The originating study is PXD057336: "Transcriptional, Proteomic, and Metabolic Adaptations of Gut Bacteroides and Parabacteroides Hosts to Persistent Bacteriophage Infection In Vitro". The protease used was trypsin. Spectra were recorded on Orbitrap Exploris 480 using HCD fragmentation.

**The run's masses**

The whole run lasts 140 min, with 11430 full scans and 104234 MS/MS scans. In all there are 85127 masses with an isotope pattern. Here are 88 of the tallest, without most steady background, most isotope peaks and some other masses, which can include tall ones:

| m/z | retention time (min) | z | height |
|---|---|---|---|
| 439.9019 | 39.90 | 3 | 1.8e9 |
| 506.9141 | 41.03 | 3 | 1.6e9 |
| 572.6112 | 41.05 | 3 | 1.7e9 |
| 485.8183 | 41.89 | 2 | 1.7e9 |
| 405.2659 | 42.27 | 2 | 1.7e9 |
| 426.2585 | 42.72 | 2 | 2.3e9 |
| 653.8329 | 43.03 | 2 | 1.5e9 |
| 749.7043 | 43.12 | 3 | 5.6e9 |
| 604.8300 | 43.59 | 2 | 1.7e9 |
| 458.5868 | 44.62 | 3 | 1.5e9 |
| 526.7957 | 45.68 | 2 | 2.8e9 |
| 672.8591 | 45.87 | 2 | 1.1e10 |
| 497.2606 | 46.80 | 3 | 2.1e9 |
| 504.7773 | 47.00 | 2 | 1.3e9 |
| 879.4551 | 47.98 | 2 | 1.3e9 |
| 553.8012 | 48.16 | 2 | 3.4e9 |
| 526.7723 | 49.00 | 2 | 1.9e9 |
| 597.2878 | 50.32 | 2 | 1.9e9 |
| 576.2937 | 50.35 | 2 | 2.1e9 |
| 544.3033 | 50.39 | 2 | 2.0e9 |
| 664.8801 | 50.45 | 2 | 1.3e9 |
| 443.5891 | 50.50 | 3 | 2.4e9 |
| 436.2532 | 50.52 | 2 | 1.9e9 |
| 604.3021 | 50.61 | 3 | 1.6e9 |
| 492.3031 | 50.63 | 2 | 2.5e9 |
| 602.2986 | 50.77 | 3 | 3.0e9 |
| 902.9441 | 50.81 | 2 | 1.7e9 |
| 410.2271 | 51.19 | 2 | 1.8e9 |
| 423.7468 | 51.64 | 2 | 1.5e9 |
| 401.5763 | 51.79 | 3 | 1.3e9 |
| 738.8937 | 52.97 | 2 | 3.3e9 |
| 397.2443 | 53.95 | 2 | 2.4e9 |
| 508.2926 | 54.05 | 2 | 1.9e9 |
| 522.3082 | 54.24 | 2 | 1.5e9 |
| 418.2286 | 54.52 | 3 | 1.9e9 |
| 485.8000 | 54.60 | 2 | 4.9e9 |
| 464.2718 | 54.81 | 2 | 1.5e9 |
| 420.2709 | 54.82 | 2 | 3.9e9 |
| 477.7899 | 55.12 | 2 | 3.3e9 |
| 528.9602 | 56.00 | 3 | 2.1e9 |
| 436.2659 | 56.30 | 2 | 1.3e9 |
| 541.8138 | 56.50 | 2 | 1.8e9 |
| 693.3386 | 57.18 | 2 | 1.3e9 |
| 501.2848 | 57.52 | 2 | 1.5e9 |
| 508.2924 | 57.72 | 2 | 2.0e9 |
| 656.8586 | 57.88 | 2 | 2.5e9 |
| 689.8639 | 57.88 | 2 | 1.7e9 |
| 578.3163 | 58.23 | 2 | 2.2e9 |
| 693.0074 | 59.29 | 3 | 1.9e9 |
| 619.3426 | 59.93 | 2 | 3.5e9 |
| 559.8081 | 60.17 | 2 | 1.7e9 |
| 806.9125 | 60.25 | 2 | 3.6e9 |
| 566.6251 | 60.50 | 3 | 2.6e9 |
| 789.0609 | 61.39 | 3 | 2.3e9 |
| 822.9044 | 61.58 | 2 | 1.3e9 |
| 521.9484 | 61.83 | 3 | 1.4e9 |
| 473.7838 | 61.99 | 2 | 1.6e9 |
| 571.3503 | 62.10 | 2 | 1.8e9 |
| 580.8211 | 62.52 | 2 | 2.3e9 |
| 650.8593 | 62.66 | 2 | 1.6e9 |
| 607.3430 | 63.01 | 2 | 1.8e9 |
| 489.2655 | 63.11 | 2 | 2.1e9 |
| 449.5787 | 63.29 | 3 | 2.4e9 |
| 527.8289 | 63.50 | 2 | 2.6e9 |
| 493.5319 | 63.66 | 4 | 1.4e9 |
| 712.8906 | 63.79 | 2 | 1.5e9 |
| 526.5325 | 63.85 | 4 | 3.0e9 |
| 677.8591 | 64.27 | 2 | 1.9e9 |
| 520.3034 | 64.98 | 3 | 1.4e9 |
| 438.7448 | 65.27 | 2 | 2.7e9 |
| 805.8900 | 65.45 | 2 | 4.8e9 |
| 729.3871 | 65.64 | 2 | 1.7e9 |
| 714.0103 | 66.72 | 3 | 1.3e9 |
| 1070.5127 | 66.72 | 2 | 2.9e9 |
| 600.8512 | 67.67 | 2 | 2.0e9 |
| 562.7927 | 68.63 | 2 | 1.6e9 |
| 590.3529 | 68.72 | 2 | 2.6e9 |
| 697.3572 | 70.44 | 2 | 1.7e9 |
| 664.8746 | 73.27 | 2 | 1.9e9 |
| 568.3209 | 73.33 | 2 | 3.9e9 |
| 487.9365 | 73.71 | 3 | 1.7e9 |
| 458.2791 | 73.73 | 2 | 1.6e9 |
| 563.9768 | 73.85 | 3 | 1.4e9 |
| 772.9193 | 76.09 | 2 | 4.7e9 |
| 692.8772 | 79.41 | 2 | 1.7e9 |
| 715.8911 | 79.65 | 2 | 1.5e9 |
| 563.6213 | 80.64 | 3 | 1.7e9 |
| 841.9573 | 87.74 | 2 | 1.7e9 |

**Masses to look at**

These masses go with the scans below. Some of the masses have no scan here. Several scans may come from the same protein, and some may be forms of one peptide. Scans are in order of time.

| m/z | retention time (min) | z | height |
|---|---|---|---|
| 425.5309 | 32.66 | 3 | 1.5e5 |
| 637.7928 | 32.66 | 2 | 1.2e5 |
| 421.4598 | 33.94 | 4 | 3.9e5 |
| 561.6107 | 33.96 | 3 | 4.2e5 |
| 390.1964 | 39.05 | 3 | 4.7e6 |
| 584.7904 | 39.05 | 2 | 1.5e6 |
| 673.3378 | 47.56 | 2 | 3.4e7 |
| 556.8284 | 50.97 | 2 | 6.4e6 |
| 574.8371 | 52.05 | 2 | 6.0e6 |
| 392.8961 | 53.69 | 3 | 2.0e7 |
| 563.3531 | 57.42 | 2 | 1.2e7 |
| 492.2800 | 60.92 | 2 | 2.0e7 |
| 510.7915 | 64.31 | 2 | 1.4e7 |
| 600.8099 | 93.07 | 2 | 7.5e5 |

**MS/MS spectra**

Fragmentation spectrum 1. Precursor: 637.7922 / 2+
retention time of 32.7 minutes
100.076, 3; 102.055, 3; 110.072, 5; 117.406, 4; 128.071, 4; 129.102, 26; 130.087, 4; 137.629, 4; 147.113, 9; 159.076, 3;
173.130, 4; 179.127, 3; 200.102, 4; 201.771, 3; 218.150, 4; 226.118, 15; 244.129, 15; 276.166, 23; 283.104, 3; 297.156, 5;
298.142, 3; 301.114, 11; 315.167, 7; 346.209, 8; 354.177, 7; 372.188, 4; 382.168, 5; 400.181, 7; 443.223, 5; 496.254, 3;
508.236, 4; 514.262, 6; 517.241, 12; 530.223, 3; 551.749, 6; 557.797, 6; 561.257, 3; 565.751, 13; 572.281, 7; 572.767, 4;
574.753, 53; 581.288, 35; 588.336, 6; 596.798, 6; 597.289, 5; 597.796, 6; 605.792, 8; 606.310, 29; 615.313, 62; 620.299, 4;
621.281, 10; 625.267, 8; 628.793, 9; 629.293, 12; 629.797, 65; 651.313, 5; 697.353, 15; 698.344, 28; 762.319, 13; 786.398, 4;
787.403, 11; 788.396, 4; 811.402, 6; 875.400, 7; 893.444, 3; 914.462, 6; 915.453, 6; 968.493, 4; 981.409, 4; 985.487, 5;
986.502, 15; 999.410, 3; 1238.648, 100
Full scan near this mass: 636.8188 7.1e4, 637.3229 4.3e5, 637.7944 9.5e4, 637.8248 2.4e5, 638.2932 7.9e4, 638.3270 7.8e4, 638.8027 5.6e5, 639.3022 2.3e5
Potential peptides:
1. EGNVIHSM[Oxidation]DTR (highly likely, 90%)
Source protein: beta-galactosidase (DWZ95_13020, A0A415N7X9, Bacteroides intestinalis)
Annotated peaks: 102.055 [a1] | 110.072 [imm(H)] | 159.076 [a2] | 276.166 [y2] | 283.104 [b3-H2O] | 301.114 [b3] | 372.188 [a4] | 382.168 [b4-H2O] | 400.181 [b4] | 561.257 [y5-CH4SO] | 605.792 [p-CH4SO++] | 625.267 [y5] | 628.793 [p-H2O++] | 629.293 [p-H2O++ iso1] | 762.319 [y6] | 811.402 [y7-CH4SO] | 875.400 [y7] | 981.409 [b9-H2O] | 999.410 [b9]

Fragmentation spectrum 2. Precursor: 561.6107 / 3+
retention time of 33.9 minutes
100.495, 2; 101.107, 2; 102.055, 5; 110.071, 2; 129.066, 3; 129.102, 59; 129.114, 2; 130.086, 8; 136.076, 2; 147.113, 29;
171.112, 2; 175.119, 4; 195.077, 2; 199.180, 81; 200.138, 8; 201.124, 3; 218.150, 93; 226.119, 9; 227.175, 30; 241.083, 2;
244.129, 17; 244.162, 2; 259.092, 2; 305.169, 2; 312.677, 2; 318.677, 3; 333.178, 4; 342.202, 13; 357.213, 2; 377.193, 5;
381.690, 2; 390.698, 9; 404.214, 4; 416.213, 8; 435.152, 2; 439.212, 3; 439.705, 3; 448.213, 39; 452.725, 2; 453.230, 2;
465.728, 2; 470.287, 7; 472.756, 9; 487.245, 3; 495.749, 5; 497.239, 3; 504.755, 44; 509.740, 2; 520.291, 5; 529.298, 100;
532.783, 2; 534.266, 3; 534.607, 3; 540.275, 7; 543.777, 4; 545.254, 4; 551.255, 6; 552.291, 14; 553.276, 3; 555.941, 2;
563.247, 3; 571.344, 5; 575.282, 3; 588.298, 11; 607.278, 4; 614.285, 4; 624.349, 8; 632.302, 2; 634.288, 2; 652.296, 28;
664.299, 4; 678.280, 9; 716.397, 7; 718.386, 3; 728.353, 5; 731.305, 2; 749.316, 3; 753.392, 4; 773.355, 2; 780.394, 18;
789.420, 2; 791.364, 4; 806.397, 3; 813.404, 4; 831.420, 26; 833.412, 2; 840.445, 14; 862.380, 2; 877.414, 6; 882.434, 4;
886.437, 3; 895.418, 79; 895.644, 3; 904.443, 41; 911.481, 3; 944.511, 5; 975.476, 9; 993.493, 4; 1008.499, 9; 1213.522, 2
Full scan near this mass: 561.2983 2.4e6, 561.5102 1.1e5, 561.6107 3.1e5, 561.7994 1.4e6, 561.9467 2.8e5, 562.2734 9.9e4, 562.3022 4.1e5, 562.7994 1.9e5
Potential peptides:
1. AGVKNPSM[Oxidation]EEGTYKR (highly likely, 90%)
Source protein: beta-galactosidase (DWZ95_13020, A0A415N7X9, Bacteroides intestinalis)
Annotated peaks: 101.107 [imm(K)] | 102.055 [imm(E)] | 129.066 [b2] | 129.114 [imm(R)] | 136.076 [imm(Y)] | 175.119 [y1] | 200.138 [a3] | 312.677 [y5++] | 318.677 [b7-H2O++] | 377.193 [y6++] | 465.728 [b9++] | 540.275 [p-CH4SO+++] | 555.941 [p-NH3+++] | 575.282 [y10-CH4SO++] | 607.278 [y10++] | 624.349 [y5] | 632.302 [y11-CH4SO++] | 664.299 [y11++] | 728.353 [y12++] | 753.392 [y6] | 806.397 [y14++] | 882.434 [y7]
Apparently also in the isolation window: LLDKTM[Oxidation]ADAK [z=2] - 147.113 [y1] | 218.150 [y2] | 227.175 [b2] | 333.178 [y3] | 342.202 [b3] | 404.214 [y4] | 551.255 [y5] | 571.344 [b5] | 652.296 [y6] | 718.386 [b6] | 780.394 [y7] | 789.420 [b7] | 895.418 [y8] | 904.443 [b8] | 1008.499 [y9]

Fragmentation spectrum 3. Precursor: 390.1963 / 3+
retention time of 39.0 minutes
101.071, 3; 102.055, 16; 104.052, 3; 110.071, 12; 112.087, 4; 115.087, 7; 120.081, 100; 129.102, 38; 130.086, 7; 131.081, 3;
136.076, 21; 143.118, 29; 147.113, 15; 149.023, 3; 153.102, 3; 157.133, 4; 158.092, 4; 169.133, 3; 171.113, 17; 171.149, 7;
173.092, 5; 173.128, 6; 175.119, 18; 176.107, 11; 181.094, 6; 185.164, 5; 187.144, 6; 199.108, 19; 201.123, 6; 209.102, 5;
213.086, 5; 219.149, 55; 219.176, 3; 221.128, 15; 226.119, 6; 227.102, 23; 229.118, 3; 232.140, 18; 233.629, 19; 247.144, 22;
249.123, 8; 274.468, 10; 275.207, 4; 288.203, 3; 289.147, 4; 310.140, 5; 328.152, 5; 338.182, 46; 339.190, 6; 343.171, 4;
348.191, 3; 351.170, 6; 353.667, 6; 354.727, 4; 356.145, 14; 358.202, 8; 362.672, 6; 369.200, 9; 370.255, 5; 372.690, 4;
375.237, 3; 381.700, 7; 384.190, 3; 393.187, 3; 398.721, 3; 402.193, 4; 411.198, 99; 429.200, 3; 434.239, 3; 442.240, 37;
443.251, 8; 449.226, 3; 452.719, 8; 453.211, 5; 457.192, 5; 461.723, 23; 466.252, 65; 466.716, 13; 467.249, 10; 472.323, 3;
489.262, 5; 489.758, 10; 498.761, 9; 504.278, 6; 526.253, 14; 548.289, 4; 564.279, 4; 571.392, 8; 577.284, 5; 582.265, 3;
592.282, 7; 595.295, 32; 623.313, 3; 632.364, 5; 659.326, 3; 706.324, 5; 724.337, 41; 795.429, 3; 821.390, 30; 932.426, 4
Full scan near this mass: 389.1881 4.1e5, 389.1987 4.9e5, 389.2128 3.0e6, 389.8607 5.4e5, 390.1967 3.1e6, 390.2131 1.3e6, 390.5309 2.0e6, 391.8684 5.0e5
Potential peptides:
1. VFTPEEPHGR (almost certain, 99%)
Source protein: beta-galactosidase (DWZ95_13020, A0A415N7X9, Bacteroides intestinalis)
Annotated peaks: 102.055 [imm(E)] | 110.071 [imm(H)] | 112.087 [imm(R-NH3)] | 120.081 [imm(F)] | 158.092 [y1-NH3] | 171.113 [int(TP-CO)] | 175.119 [y1] | 199.108 [int(TP)] | 219.149 [a2] | 221.128 [int(FT-CO)] | 227.102 [int(PE)] | 232.140 [y2] | 233.629 [y4++] | 247.144 [b2] | 249.123 [int(FT)] | 274.468 [y7+++] | 289.147 [y5-H2O++] | 310.140 [int(TPE-H2O)] | 328.152 [int(TPE)] | 348.191 [b3] | 353.667 [y6-H2O++] | 356.145 [int(PEE)] | 362.672 [y6++] | 369.200 [y3] | 384.190 [p-H2O+++] | 402.193 [y7-H2O++] | 411.198 [y7++] | 449.226 [y4-NH3] | 452.719 [y8-H2O++] | 453.211 [y8-NH3++] | 457.192 [int(TPEE)] | 461.723 [y8++] | 466.252 [y4] | 526.253 [y9-H2O++] | 577.284 [y5-H2O] | 595.295 [y5] | 706.324 [y6-H2O] | 724.337 [y6] | 821.390 [y7]

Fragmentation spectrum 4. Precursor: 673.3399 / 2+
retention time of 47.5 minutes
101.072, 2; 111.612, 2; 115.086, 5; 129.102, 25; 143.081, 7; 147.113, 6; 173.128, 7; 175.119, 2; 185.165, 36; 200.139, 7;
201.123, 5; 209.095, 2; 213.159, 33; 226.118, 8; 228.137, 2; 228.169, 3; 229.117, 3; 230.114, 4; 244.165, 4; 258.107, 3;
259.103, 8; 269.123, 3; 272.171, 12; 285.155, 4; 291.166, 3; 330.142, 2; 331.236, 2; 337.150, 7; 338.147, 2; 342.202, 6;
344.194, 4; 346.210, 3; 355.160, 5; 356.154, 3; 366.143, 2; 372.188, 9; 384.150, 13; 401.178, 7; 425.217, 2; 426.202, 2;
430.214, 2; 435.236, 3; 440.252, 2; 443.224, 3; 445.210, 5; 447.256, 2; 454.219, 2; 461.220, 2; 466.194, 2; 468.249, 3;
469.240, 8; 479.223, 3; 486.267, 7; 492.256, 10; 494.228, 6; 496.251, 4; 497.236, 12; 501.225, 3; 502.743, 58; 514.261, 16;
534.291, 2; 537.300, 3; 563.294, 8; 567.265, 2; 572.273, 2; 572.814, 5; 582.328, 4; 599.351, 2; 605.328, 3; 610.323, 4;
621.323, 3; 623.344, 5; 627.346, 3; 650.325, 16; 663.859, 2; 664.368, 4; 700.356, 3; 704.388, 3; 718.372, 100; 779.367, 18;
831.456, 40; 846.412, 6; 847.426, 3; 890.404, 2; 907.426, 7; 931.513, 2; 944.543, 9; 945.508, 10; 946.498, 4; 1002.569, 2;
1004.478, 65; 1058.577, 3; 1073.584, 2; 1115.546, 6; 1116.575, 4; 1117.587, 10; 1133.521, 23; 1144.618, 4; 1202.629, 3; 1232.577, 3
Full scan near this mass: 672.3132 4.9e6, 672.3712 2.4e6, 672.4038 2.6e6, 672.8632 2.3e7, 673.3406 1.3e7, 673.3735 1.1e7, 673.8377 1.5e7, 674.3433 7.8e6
Potential peptides:
1. IVEPQESAGYPR (almost certain, 99%)
Source protein: DUF541 domain-containing protein (EAJ06_21005, A0A4Q5H7Q3, Bacteroides intestinalis)
Annotated peaks: 101.072 [imm(Q)] | 175.119 [y1] | 185.165 [a2] | 213.159 [b2] | 272.171 [y2] | 337.150 [int(EPQ-H2O)] | 342.202 [b3] | 355.160 [int(EPQ)] | 435.236 [y3] | 445.210 [y8-H2O++] | 454.219 [y8++] | 492.256 [y4] | 494.228 [y9-NH3++] | 502.743 [y9++] | 563.294 [y5] | 567.265 [y10++] | 650.325 [y6] | 779.367 [y7] | 890.404 [y8-NH3] | 907.426 [y8] | 1004.478 [y9] | 1133.521 [y10]
Apparently also in the isolation window: AASGNIIPSSTGAAK [z=2] - 143.081 [b2] | 147.113 [y1] | 230.114 [b3] | 346.210 [y4] | 401.178 [b5] | 447.256 [y5] | 514.261 [b6] | 534.291 [y6] | 621.323 [y7] | 627.346 [b7] | 718.372 [y8] | 831.456 [y9] | 944.543 [y10] | 1058.577 [y11] | 1202.629 [y13]

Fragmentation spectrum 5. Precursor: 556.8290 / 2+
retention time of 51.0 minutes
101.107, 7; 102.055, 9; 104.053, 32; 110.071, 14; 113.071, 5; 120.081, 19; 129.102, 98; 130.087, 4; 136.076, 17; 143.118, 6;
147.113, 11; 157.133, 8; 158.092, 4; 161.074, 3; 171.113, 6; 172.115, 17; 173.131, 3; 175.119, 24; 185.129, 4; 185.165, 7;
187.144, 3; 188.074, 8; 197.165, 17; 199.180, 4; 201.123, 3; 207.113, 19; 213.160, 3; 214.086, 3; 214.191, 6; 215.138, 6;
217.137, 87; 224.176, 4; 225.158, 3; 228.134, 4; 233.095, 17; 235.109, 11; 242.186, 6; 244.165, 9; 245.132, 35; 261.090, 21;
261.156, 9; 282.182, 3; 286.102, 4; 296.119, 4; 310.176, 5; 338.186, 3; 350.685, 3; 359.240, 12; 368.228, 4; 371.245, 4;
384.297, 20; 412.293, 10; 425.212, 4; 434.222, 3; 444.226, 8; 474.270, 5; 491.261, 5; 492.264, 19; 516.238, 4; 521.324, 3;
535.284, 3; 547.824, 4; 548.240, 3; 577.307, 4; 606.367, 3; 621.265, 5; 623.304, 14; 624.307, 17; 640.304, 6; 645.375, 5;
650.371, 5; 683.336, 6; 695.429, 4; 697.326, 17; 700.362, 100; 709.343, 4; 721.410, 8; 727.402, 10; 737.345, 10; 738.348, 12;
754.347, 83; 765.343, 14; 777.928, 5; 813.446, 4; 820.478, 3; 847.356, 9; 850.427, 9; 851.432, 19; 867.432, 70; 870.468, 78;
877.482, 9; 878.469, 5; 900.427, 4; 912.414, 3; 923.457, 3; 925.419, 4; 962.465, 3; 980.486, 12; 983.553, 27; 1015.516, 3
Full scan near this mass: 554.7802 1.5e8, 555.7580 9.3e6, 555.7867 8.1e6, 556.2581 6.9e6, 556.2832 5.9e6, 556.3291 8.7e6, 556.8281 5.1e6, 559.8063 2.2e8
Potential peptides:
1. KIGIPEDAIR picked at isotope +1 (almost certain, 99%)
Source protein: DUF541 domain-containing protein (EAJ06_21005, A0A4Q5H7Q3, Bacteroides intestinalis)
Annotated peaks: 101.107 [a1] | 102.055 [imm(E)] | 158.092 [y1-NH3] | 175.119 [y1] | 214.191 [a2] | 224.176 [b2-H2O] | 225.158 [b2-NH3] | 242.186 [b2] | 282.182 [b3-NH3] | 350.685 [y6++] | 359.240 [y3] | 384.297 [a4] | 412.293 [b4] | 474.270 [y4] | 683.336 [y6-NH3] | 700.362 [y6] | 813.446 [y7] | 870.468 [y8] | 983.553 [y9]

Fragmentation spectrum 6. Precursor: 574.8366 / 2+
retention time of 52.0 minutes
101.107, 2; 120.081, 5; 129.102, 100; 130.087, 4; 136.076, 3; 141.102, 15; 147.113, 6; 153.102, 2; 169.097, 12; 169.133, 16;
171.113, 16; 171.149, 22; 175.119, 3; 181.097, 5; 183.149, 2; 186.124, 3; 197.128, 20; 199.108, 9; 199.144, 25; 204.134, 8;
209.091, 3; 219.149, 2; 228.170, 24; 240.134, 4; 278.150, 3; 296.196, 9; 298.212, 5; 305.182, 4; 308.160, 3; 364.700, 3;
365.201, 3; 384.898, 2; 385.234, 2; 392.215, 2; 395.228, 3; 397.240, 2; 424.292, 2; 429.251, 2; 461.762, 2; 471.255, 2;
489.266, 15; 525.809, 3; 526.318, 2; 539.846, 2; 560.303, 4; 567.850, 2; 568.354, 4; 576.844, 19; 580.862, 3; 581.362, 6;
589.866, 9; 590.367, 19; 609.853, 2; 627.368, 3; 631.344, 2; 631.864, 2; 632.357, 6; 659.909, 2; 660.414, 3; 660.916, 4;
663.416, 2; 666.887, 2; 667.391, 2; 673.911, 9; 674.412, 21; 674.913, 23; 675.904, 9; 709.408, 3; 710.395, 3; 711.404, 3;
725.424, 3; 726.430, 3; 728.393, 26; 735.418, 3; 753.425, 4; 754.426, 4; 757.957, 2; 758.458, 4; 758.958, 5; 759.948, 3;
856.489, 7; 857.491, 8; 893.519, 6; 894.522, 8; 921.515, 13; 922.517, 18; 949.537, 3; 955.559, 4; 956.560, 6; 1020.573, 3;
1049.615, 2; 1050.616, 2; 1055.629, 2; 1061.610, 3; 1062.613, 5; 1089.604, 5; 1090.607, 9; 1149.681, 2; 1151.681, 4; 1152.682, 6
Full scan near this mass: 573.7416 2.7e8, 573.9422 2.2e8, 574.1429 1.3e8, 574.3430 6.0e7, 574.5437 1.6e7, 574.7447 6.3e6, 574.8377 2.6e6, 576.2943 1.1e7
Potential peptides:
1. KAGYLVEALGK (about even, 60%)
Source protein: DUF541 domain-containing protein (EAJ06_21005, A0A4Q5H7Q3, Bacteroides intestinalis), if the peptide is right
Annotated peaks: 101.107 [a1] | 129.102 [y1-H2O] | 130.087 [y1-NH3] | 136.076 [imm(Y)] | 147.113 [y1] | 186.124 [y2-H2O] | 204.134 [y2] | 240.134 [b3-NH3] | 949.537 [y9] | 1020.573 [y10]
Apparently also in the isolation window: VVVKPVTRPTTPAPAPTPVVKPAAPSTGK [z=5] - 199.144 [b2] | 298.212 [b3] | 305.182 [y3] | 392.215 [y4] | 489.266 [y5] | 560.303 [y6] | 631.344 [y7] | 728.393 [y8] | 856.489 [y9] | 955.559 [y10] | 1151.681 [y12]

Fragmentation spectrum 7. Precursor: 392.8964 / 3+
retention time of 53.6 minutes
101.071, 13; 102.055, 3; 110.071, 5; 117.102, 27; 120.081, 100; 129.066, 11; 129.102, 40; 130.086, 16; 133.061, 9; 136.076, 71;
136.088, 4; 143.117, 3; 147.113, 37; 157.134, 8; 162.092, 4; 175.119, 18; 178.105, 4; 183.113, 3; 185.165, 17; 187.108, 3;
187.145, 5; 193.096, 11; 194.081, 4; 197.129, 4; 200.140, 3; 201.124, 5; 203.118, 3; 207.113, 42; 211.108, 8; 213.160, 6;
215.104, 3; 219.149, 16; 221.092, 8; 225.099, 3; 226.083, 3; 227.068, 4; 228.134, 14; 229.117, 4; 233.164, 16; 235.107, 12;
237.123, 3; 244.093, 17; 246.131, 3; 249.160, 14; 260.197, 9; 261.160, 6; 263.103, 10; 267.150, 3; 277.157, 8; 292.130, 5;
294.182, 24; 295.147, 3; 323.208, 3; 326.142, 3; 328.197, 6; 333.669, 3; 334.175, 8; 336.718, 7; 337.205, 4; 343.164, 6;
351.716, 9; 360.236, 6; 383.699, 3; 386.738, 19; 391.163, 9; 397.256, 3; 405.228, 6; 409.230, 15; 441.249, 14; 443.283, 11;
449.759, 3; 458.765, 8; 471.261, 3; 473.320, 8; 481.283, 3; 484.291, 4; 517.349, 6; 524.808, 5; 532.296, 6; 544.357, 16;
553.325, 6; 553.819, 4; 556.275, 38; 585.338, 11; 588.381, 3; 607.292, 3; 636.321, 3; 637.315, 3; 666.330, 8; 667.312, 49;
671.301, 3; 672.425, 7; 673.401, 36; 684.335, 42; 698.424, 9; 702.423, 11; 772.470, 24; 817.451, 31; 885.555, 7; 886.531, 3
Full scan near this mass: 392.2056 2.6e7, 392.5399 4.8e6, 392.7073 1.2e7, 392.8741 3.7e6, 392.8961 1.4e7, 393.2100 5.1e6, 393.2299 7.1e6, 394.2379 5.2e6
Potential peptides:
1. AGYLVEALGKR (almost certain, 99%)
Source protein: DUF541 domain-containing protein (EAJ06_21005, A0A4Q5H7Q3, Bacteroides intestinalis)
Annotated peaks: 101.071 [a2] | 102.055 [imm(E)] | 129.066 [b2] | 136.076 [imm(Y)] | 175.119 [y1] | 292.130 [b3] | 328.197 [y6-H2O++] | 334.175 [int(GYL)] | 337.205 [y6++] | 360.236 [y3] | 386.738 [y7++] | 443.283 [y8++] | 473.320 [y4] | 524.808 [y9++] | 544.357 [y5] | 553.325 [y10++] | 673.401 [y6] | 772.470 [y7] | 817.451 [b8] | 885.555 [y8]
Apparently also in the isolation window: SFDQLTSHLK [z=3] - 147.113 [y1] | 235.107 [b2] | 260.197 [y2] | 397.256 [y3] | 484.291 [y4] | 585.338 [y5] | 698.424 [y6]

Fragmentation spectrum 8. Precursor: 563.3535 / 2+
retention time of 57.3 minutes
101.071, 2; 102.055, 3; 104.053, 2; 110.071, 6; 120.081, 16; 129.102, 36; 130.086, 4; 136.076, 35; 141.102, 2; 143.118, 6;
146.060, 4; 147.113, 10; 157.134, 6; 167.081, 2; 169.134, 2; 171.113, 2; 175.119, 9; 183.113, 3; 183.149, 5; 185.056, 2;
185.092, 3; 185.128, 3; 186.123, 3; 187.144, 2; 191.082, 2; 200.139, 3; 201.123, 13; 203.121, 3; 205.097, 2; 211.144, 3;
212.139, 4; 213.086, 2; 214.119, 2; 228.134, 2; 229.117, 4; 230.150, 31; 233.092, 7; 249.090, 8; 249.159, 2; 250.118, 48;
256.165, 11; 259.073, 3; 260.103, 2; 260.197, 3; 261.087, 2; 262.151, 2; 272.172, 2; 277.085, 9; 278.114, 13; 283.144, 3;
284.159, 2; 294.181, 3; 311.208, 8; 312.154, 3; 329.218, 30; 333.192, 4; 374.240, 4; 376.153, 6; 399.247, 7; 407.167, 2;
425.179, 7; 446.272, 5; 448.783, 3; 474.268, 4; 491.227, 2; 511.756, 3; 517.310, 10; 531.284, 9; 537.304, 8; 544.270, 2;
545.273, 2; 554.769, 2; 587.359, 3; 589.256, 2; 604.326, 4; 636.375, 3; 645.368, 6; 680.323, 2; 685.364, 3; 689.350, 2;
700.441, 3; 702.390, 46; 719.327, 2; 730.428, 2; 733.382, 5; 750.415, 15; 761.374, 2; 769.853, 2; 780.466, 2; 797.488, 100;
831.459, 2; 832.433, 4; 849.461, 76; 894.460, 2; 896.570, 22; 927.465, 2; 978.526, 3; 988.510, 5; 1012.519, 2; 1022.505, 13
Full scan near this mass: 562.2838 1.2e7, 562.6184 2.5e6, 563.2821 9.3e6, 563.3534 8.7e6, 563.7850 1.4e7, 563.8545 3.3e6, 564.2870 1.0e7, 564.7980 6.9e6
Potential peptides:
1. TKVPLIGIER (almost certain, 99%)
Source protein: DUF541 domain-containing protein (EAJ06_21005, A0A4Q5H7Q3, Bacteroides intestinalis)
Annotated peaks: 102.055 [imm(E)] | 175.119 [y1] | 212.139 [b2-H2O] | 230.150 [b2] | 294.181 [y5++] | 311.208 [b3-H2O] | 329.218 [b3] | 399.247 [y7++] | 448.783 [y8++] | 474.268 [y4] | 587.359 [y5] | 700.441 [y6] | 780.466 [y7-NH3] | 797.488 [y7] | 896.570 [y8]
Apparently also in the isolation window: M[Oxidation]EVNVYNIK [z=2] - 147.113 [y1] | 260.197 [y2] | 277.085 [b2] | 374.240 [y3] | 376.153 [b3] | 537.304 [y4] | 636.375 [y5] | 750.415 [y6] | 978.526 [y8]

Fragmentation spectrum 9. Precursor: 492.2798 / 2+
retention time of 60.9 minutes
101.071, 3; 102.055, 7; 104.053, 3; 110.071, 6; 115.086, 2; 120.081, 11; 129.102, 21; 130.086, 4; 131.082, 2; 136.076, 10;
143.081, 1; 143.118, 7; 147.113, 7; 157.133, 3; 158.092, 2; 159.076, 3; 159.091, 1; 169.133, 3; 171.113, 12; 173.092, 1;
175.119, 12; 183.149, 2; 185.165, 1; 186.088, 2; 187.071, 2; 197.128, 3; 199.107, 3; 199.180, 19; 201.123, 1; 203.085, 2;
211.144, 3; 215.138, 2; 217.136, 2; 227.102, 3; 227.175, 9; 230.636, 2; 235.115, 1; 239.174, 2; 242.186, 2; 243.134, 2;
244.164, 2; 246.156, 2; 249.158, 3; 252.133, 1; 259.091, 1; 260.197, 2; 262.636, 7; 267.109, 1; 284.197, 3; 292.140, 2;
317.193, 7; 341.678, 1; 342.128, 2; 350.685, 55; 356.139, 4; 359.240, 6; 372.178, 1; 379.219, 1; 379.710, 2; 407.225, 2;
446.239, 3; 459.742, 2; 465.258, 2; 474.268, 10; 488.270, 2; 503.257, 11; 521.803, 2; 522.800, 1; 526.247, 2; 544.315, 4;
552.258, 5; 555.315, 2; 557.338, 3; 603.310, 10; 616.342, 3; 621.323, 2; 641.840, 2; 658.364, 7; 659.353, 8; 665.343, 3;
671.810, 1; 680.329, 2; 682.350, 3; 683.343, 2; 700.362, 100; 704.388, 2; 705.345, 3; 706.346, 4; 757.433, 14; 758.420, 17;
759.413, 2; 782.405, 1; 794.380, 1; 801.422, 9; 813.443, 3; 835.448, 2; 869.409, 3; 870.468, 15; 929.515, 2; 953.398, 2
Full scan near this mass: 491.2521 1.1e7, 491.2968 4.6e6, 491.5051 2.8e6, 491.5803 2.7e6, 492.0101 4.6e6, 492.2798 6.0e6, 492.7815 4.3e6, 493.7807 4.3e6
Potential peptides:
1. IGIPEDAIR (almost certain, 99%)
Source protein: DUF541 domain-containing protein (EAJ06_21005, A0A4Q5H7Q3, Bacteroides intestinalis)
Annotated peaks: 102.055 [imm(E)] | 143.118 [a2] | 158.092 [y1-NH3] | 159.076 [int(DA-CO)] | 171.113 [b2] | 175.119 [y1] | 183.149 [int(IP-CO)] | 187.071 [int(DA)] | 199.107 [int(PE-CO)] | 211.144 [int(IP)] | 227.102 [int(PE)] | 284.197 [b3] | 341.678 [y6-H2O++] | 342.128 [int(PED)] | 350.685 [y6++] | 359.240 [y3] | 407.225 [y7++] | 474.268 [y4] | 526.247 [int(PEDAI)] | 603.310 [y5] | 682.350 [y6-H2O] | 683.343 [y6-NH3] | 700.362 [y6] | 813.443 [y7] | 870.468 [y8]
Apparently also in the isolation window: AM[Oxidation]HPVLEELKGQIGEAAR [z=4] - 246.156 [y2] | 317.193 [y3] | 356.139 [b3] | 446.239 [y4] | 503.257 [y5] | 552.258 [b5] | 616.342 [y6] | 665.343 [b6] | 801.422 [y8] | 929.515 [y9]

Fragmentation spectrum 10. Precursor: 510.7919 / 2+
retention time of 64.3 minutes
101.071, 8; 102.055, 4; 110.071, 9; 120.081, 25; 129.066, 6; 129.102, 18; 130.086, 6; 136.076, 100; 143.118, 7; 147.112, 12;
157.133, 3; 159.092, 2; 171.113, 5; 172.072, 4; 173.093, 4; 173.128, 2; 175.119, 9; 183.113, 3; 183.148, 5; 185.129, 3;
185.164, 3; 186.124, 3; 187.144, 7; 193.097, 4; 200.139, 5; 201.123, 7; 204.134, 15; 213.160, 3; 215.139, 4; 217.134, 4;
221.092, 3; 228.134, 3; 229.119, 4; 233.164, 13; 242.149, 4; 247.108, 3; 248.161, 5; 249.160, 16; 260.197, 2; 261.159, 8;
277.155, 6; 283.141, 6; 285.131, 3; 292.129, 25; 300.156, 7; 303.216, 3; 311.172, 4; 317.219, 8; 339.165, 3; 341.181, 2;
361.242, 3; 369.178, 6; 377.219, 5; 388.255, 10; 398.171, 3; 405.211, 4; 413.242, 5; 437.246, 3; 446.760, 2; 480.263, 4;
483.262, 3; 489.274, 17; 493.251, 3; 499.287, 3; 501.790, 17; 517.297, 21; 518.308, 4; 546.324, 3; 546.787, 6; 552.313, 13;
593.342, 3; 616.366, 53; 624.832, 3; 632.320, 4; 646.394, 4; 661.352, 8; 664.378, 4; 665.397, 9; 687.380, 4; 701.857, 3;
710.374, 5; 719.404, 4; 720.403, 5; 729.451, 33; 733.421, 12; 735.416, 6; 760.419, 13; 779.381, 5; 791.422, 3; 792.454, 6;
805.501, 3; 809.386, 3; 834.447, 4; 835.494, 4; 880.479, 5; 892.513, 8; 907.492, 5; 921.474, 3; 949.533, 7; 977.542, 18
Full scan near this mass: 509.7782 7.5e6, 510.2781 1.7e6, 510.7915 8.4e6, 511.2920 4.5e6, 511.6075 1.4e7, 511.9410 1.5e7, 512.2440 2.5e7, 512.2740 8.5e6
Against scan 7, this peptide measures about 156.10 Da lighter. Recurring here: scan 7's b2 and b3. Moved by the same mass: that scan's y3 to 204.134 (y2 here), y4 to 317.219 (y3 here), y5 to 388.255 (y4 here), y6 to 517.297 (y5 here), y7 to 616.366 (y6 here).
Potential peptides:
1. AGYLVEALGK (almost certain, 99%)
Source protein: DUF541 domain-containing protein (EAJ06_21005, A0A4Q5H7Q3, Bacteroides intestinalis)
Annotated peaks: 101.071 [a2] | 102.055 [imm(E)] | 129.066 [b2] | 129.102 [y1-H2O] | 130.086 [y1-NH3] | 136.076 [imm(Y)] | 143.118 [int(LG-CO)] | 147.112 [y1] | 157.133 [int(AL-CO)] | 171.113 [int(LG)] | 185.129 [int(AL)] | 185.164 [int(LV-CO)] | 186.124 [y2-H2O] | 193.097 [int(GY-CO)] | 201.123 [int(VE-CO)] | 204.134 [y2] | 213.160 [int(LV)] | 221.092 [int(GY)] | 229.119 [int(VE)] | 242.149 [int(ALG)] | 249.160 [int(YL-CO)] | 277.155 [int(YL)] | 292.129 [b3] | 300.156 [int(VEA)] | 317.219 [y3] | 377.219 [a4] | 388.255 [y4] | 405.211 [b4] | 413.242 [int(LVEA)] | 446.760 [y8++] | 499.287 [y5-H2O] | 517.297 [y5] | 616.366 [y6] | 729.451 [y7] | 892.513 [y8] | 949.533 [y9]

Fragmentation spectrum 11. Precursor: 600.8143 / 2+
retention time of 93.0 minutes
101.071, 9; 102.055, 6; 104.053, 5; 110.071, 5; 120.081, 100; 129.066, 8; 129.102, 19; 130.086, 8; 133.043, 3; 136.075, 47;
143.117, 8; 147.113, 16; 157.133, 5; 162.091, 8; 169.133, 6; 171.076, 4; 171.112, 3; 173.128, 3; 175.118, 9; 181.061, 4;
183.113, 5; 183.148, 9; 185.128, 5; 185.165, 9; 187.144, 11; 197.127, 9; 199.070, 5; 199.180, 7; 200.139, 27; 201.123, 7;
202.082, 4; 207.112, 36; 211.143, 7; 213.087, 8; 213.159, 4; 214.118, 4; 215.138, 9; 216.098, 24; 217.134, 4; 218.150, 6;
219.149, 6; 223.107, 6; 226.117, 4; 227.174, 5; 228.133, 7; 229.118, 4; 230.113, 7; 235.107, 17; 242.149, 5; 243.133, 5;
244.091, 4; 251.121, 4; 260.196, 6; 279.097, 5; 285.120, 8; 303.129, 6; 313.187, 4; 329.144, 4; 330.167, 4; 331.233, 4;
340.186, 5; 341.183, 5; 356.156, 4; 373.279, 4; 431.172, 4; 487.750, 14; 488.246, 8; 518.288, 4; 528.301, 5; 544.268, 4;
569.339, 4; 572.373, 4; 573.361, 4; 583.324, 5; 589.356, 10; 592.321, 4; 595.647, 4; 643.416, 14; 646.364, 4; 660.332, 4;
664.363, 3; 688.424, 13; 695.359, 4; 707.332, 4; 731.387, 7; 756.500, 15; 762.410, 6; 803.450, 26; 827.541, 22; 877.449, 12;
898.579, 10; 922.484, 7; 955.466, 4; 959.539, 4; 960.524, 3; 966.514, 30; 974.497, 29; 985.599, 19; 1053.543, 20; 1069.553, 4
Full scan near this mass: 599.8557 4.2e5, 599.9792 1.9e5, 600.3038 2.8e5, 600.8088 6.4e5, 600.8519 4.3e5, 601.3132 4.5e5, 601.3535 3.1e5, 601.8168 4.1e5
Potential peptides:
1. FSYDVTDLLK (highly likely, 90%)
Source protein: beta-galactosidase (DWZ95_13020, A0A415N7X9, Bacteroides intestinalis)
Annotated peaks: 120.081 [imm(F)] | 129.102 [y1-H2O] | 130.086 [y1-NH3] | 136.075 [imm(Y)] | 147.113 [y1] | 207.112 [a2] | 235.107 [b2] | 260.196 [y2] | 330.167 [int(TDL)] | 373.279 [y3] | 589.356 [y5] | 688.424 [y6] | 803.450 [y7] | 966.514 [y8] | 1053.543 [y9]

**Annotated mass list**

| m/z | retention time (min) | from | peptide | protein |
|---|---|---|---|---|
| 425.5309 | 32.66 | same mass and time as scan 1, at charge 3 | EGNVIHSM[Oxidation]DTR | beta-galactosidase (A0A415N7X9) |
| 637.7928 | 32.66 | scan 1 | EGNVIHSM[Oxidation]DTR | beta-galactosidase (A0A415N7X9) |
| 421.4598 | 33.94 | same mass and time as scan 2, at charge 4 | AGVKNPSM[Oxidation]EEGTYKR | beta-galactosidase (A0A415N7X9) |
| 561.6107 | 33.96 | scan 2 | AGVKNPSM[Oxidation]EEGTYKR | beta-galactosidase (A0A415N7X9) |
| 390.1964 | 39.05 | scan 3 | VFTPEEPHGR | beta-galactosidase (A0A415N7X9) |
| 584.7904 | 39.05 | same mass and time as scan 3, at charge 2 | VFTPEEPHGR | beta-galactosidase (A0A415N7X9) |
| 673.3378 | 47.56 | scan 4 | IVEPQESAGYPR | DUF541 domain-containing protein (A0A4Q5H7Q3) |
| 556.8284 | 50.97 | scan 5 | KIGIPEDAIR picked at isotope +1 | DUF541 domain-containing protein (A0A4Q5H7Q3) |
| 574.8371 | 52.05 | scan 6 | KAGYLVEALGK (uncertain) | DUF541 domain-containing protein (A0A4Q5H7Q3), if the peptide is right |
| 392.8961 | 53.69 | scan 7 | AGYLVEALGKR | DUF541 domain-containing protein (A0A4Q5H7Q3) |
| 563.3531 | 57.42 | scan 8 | TKVPLIGIER | DUF541 domain-containing protein (A0A4Q5H7Q3) |
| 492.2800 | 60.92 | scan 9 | IGIPEDAIR | DUF541 domain-containing protein (A0A4Q5H7Q3) |
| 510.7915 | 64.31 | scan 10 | AGYLVEALGK | DUF541 domain-containing protein (A0A4Q5H7Q3) |
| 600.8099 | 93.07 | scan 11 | FSYDVTDLLK | beta-galactosidase (A0A415N7X9) |

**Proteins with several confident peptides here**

- Scans 1, 2, 3 and 11: 4 peptides of beta-galactosidase (DWZ95_13020, A0A415N7X9, Bacteroides intestinalis). These scans cover residues 79-93, 137-146, 278-288 and 897-906 of its 966 residues.
- Scans 4, 5, 7, 8, 9 and 10: 6 peptides of DUF541 domain-containing protein (EAJ06_21005, A0A4Q5H7Q3, Bacteroides intestinalis). These scans cover residues 69-78, 86-95, 170-180 and 187-198 of its 233 residues. Scan 6 may belong here too.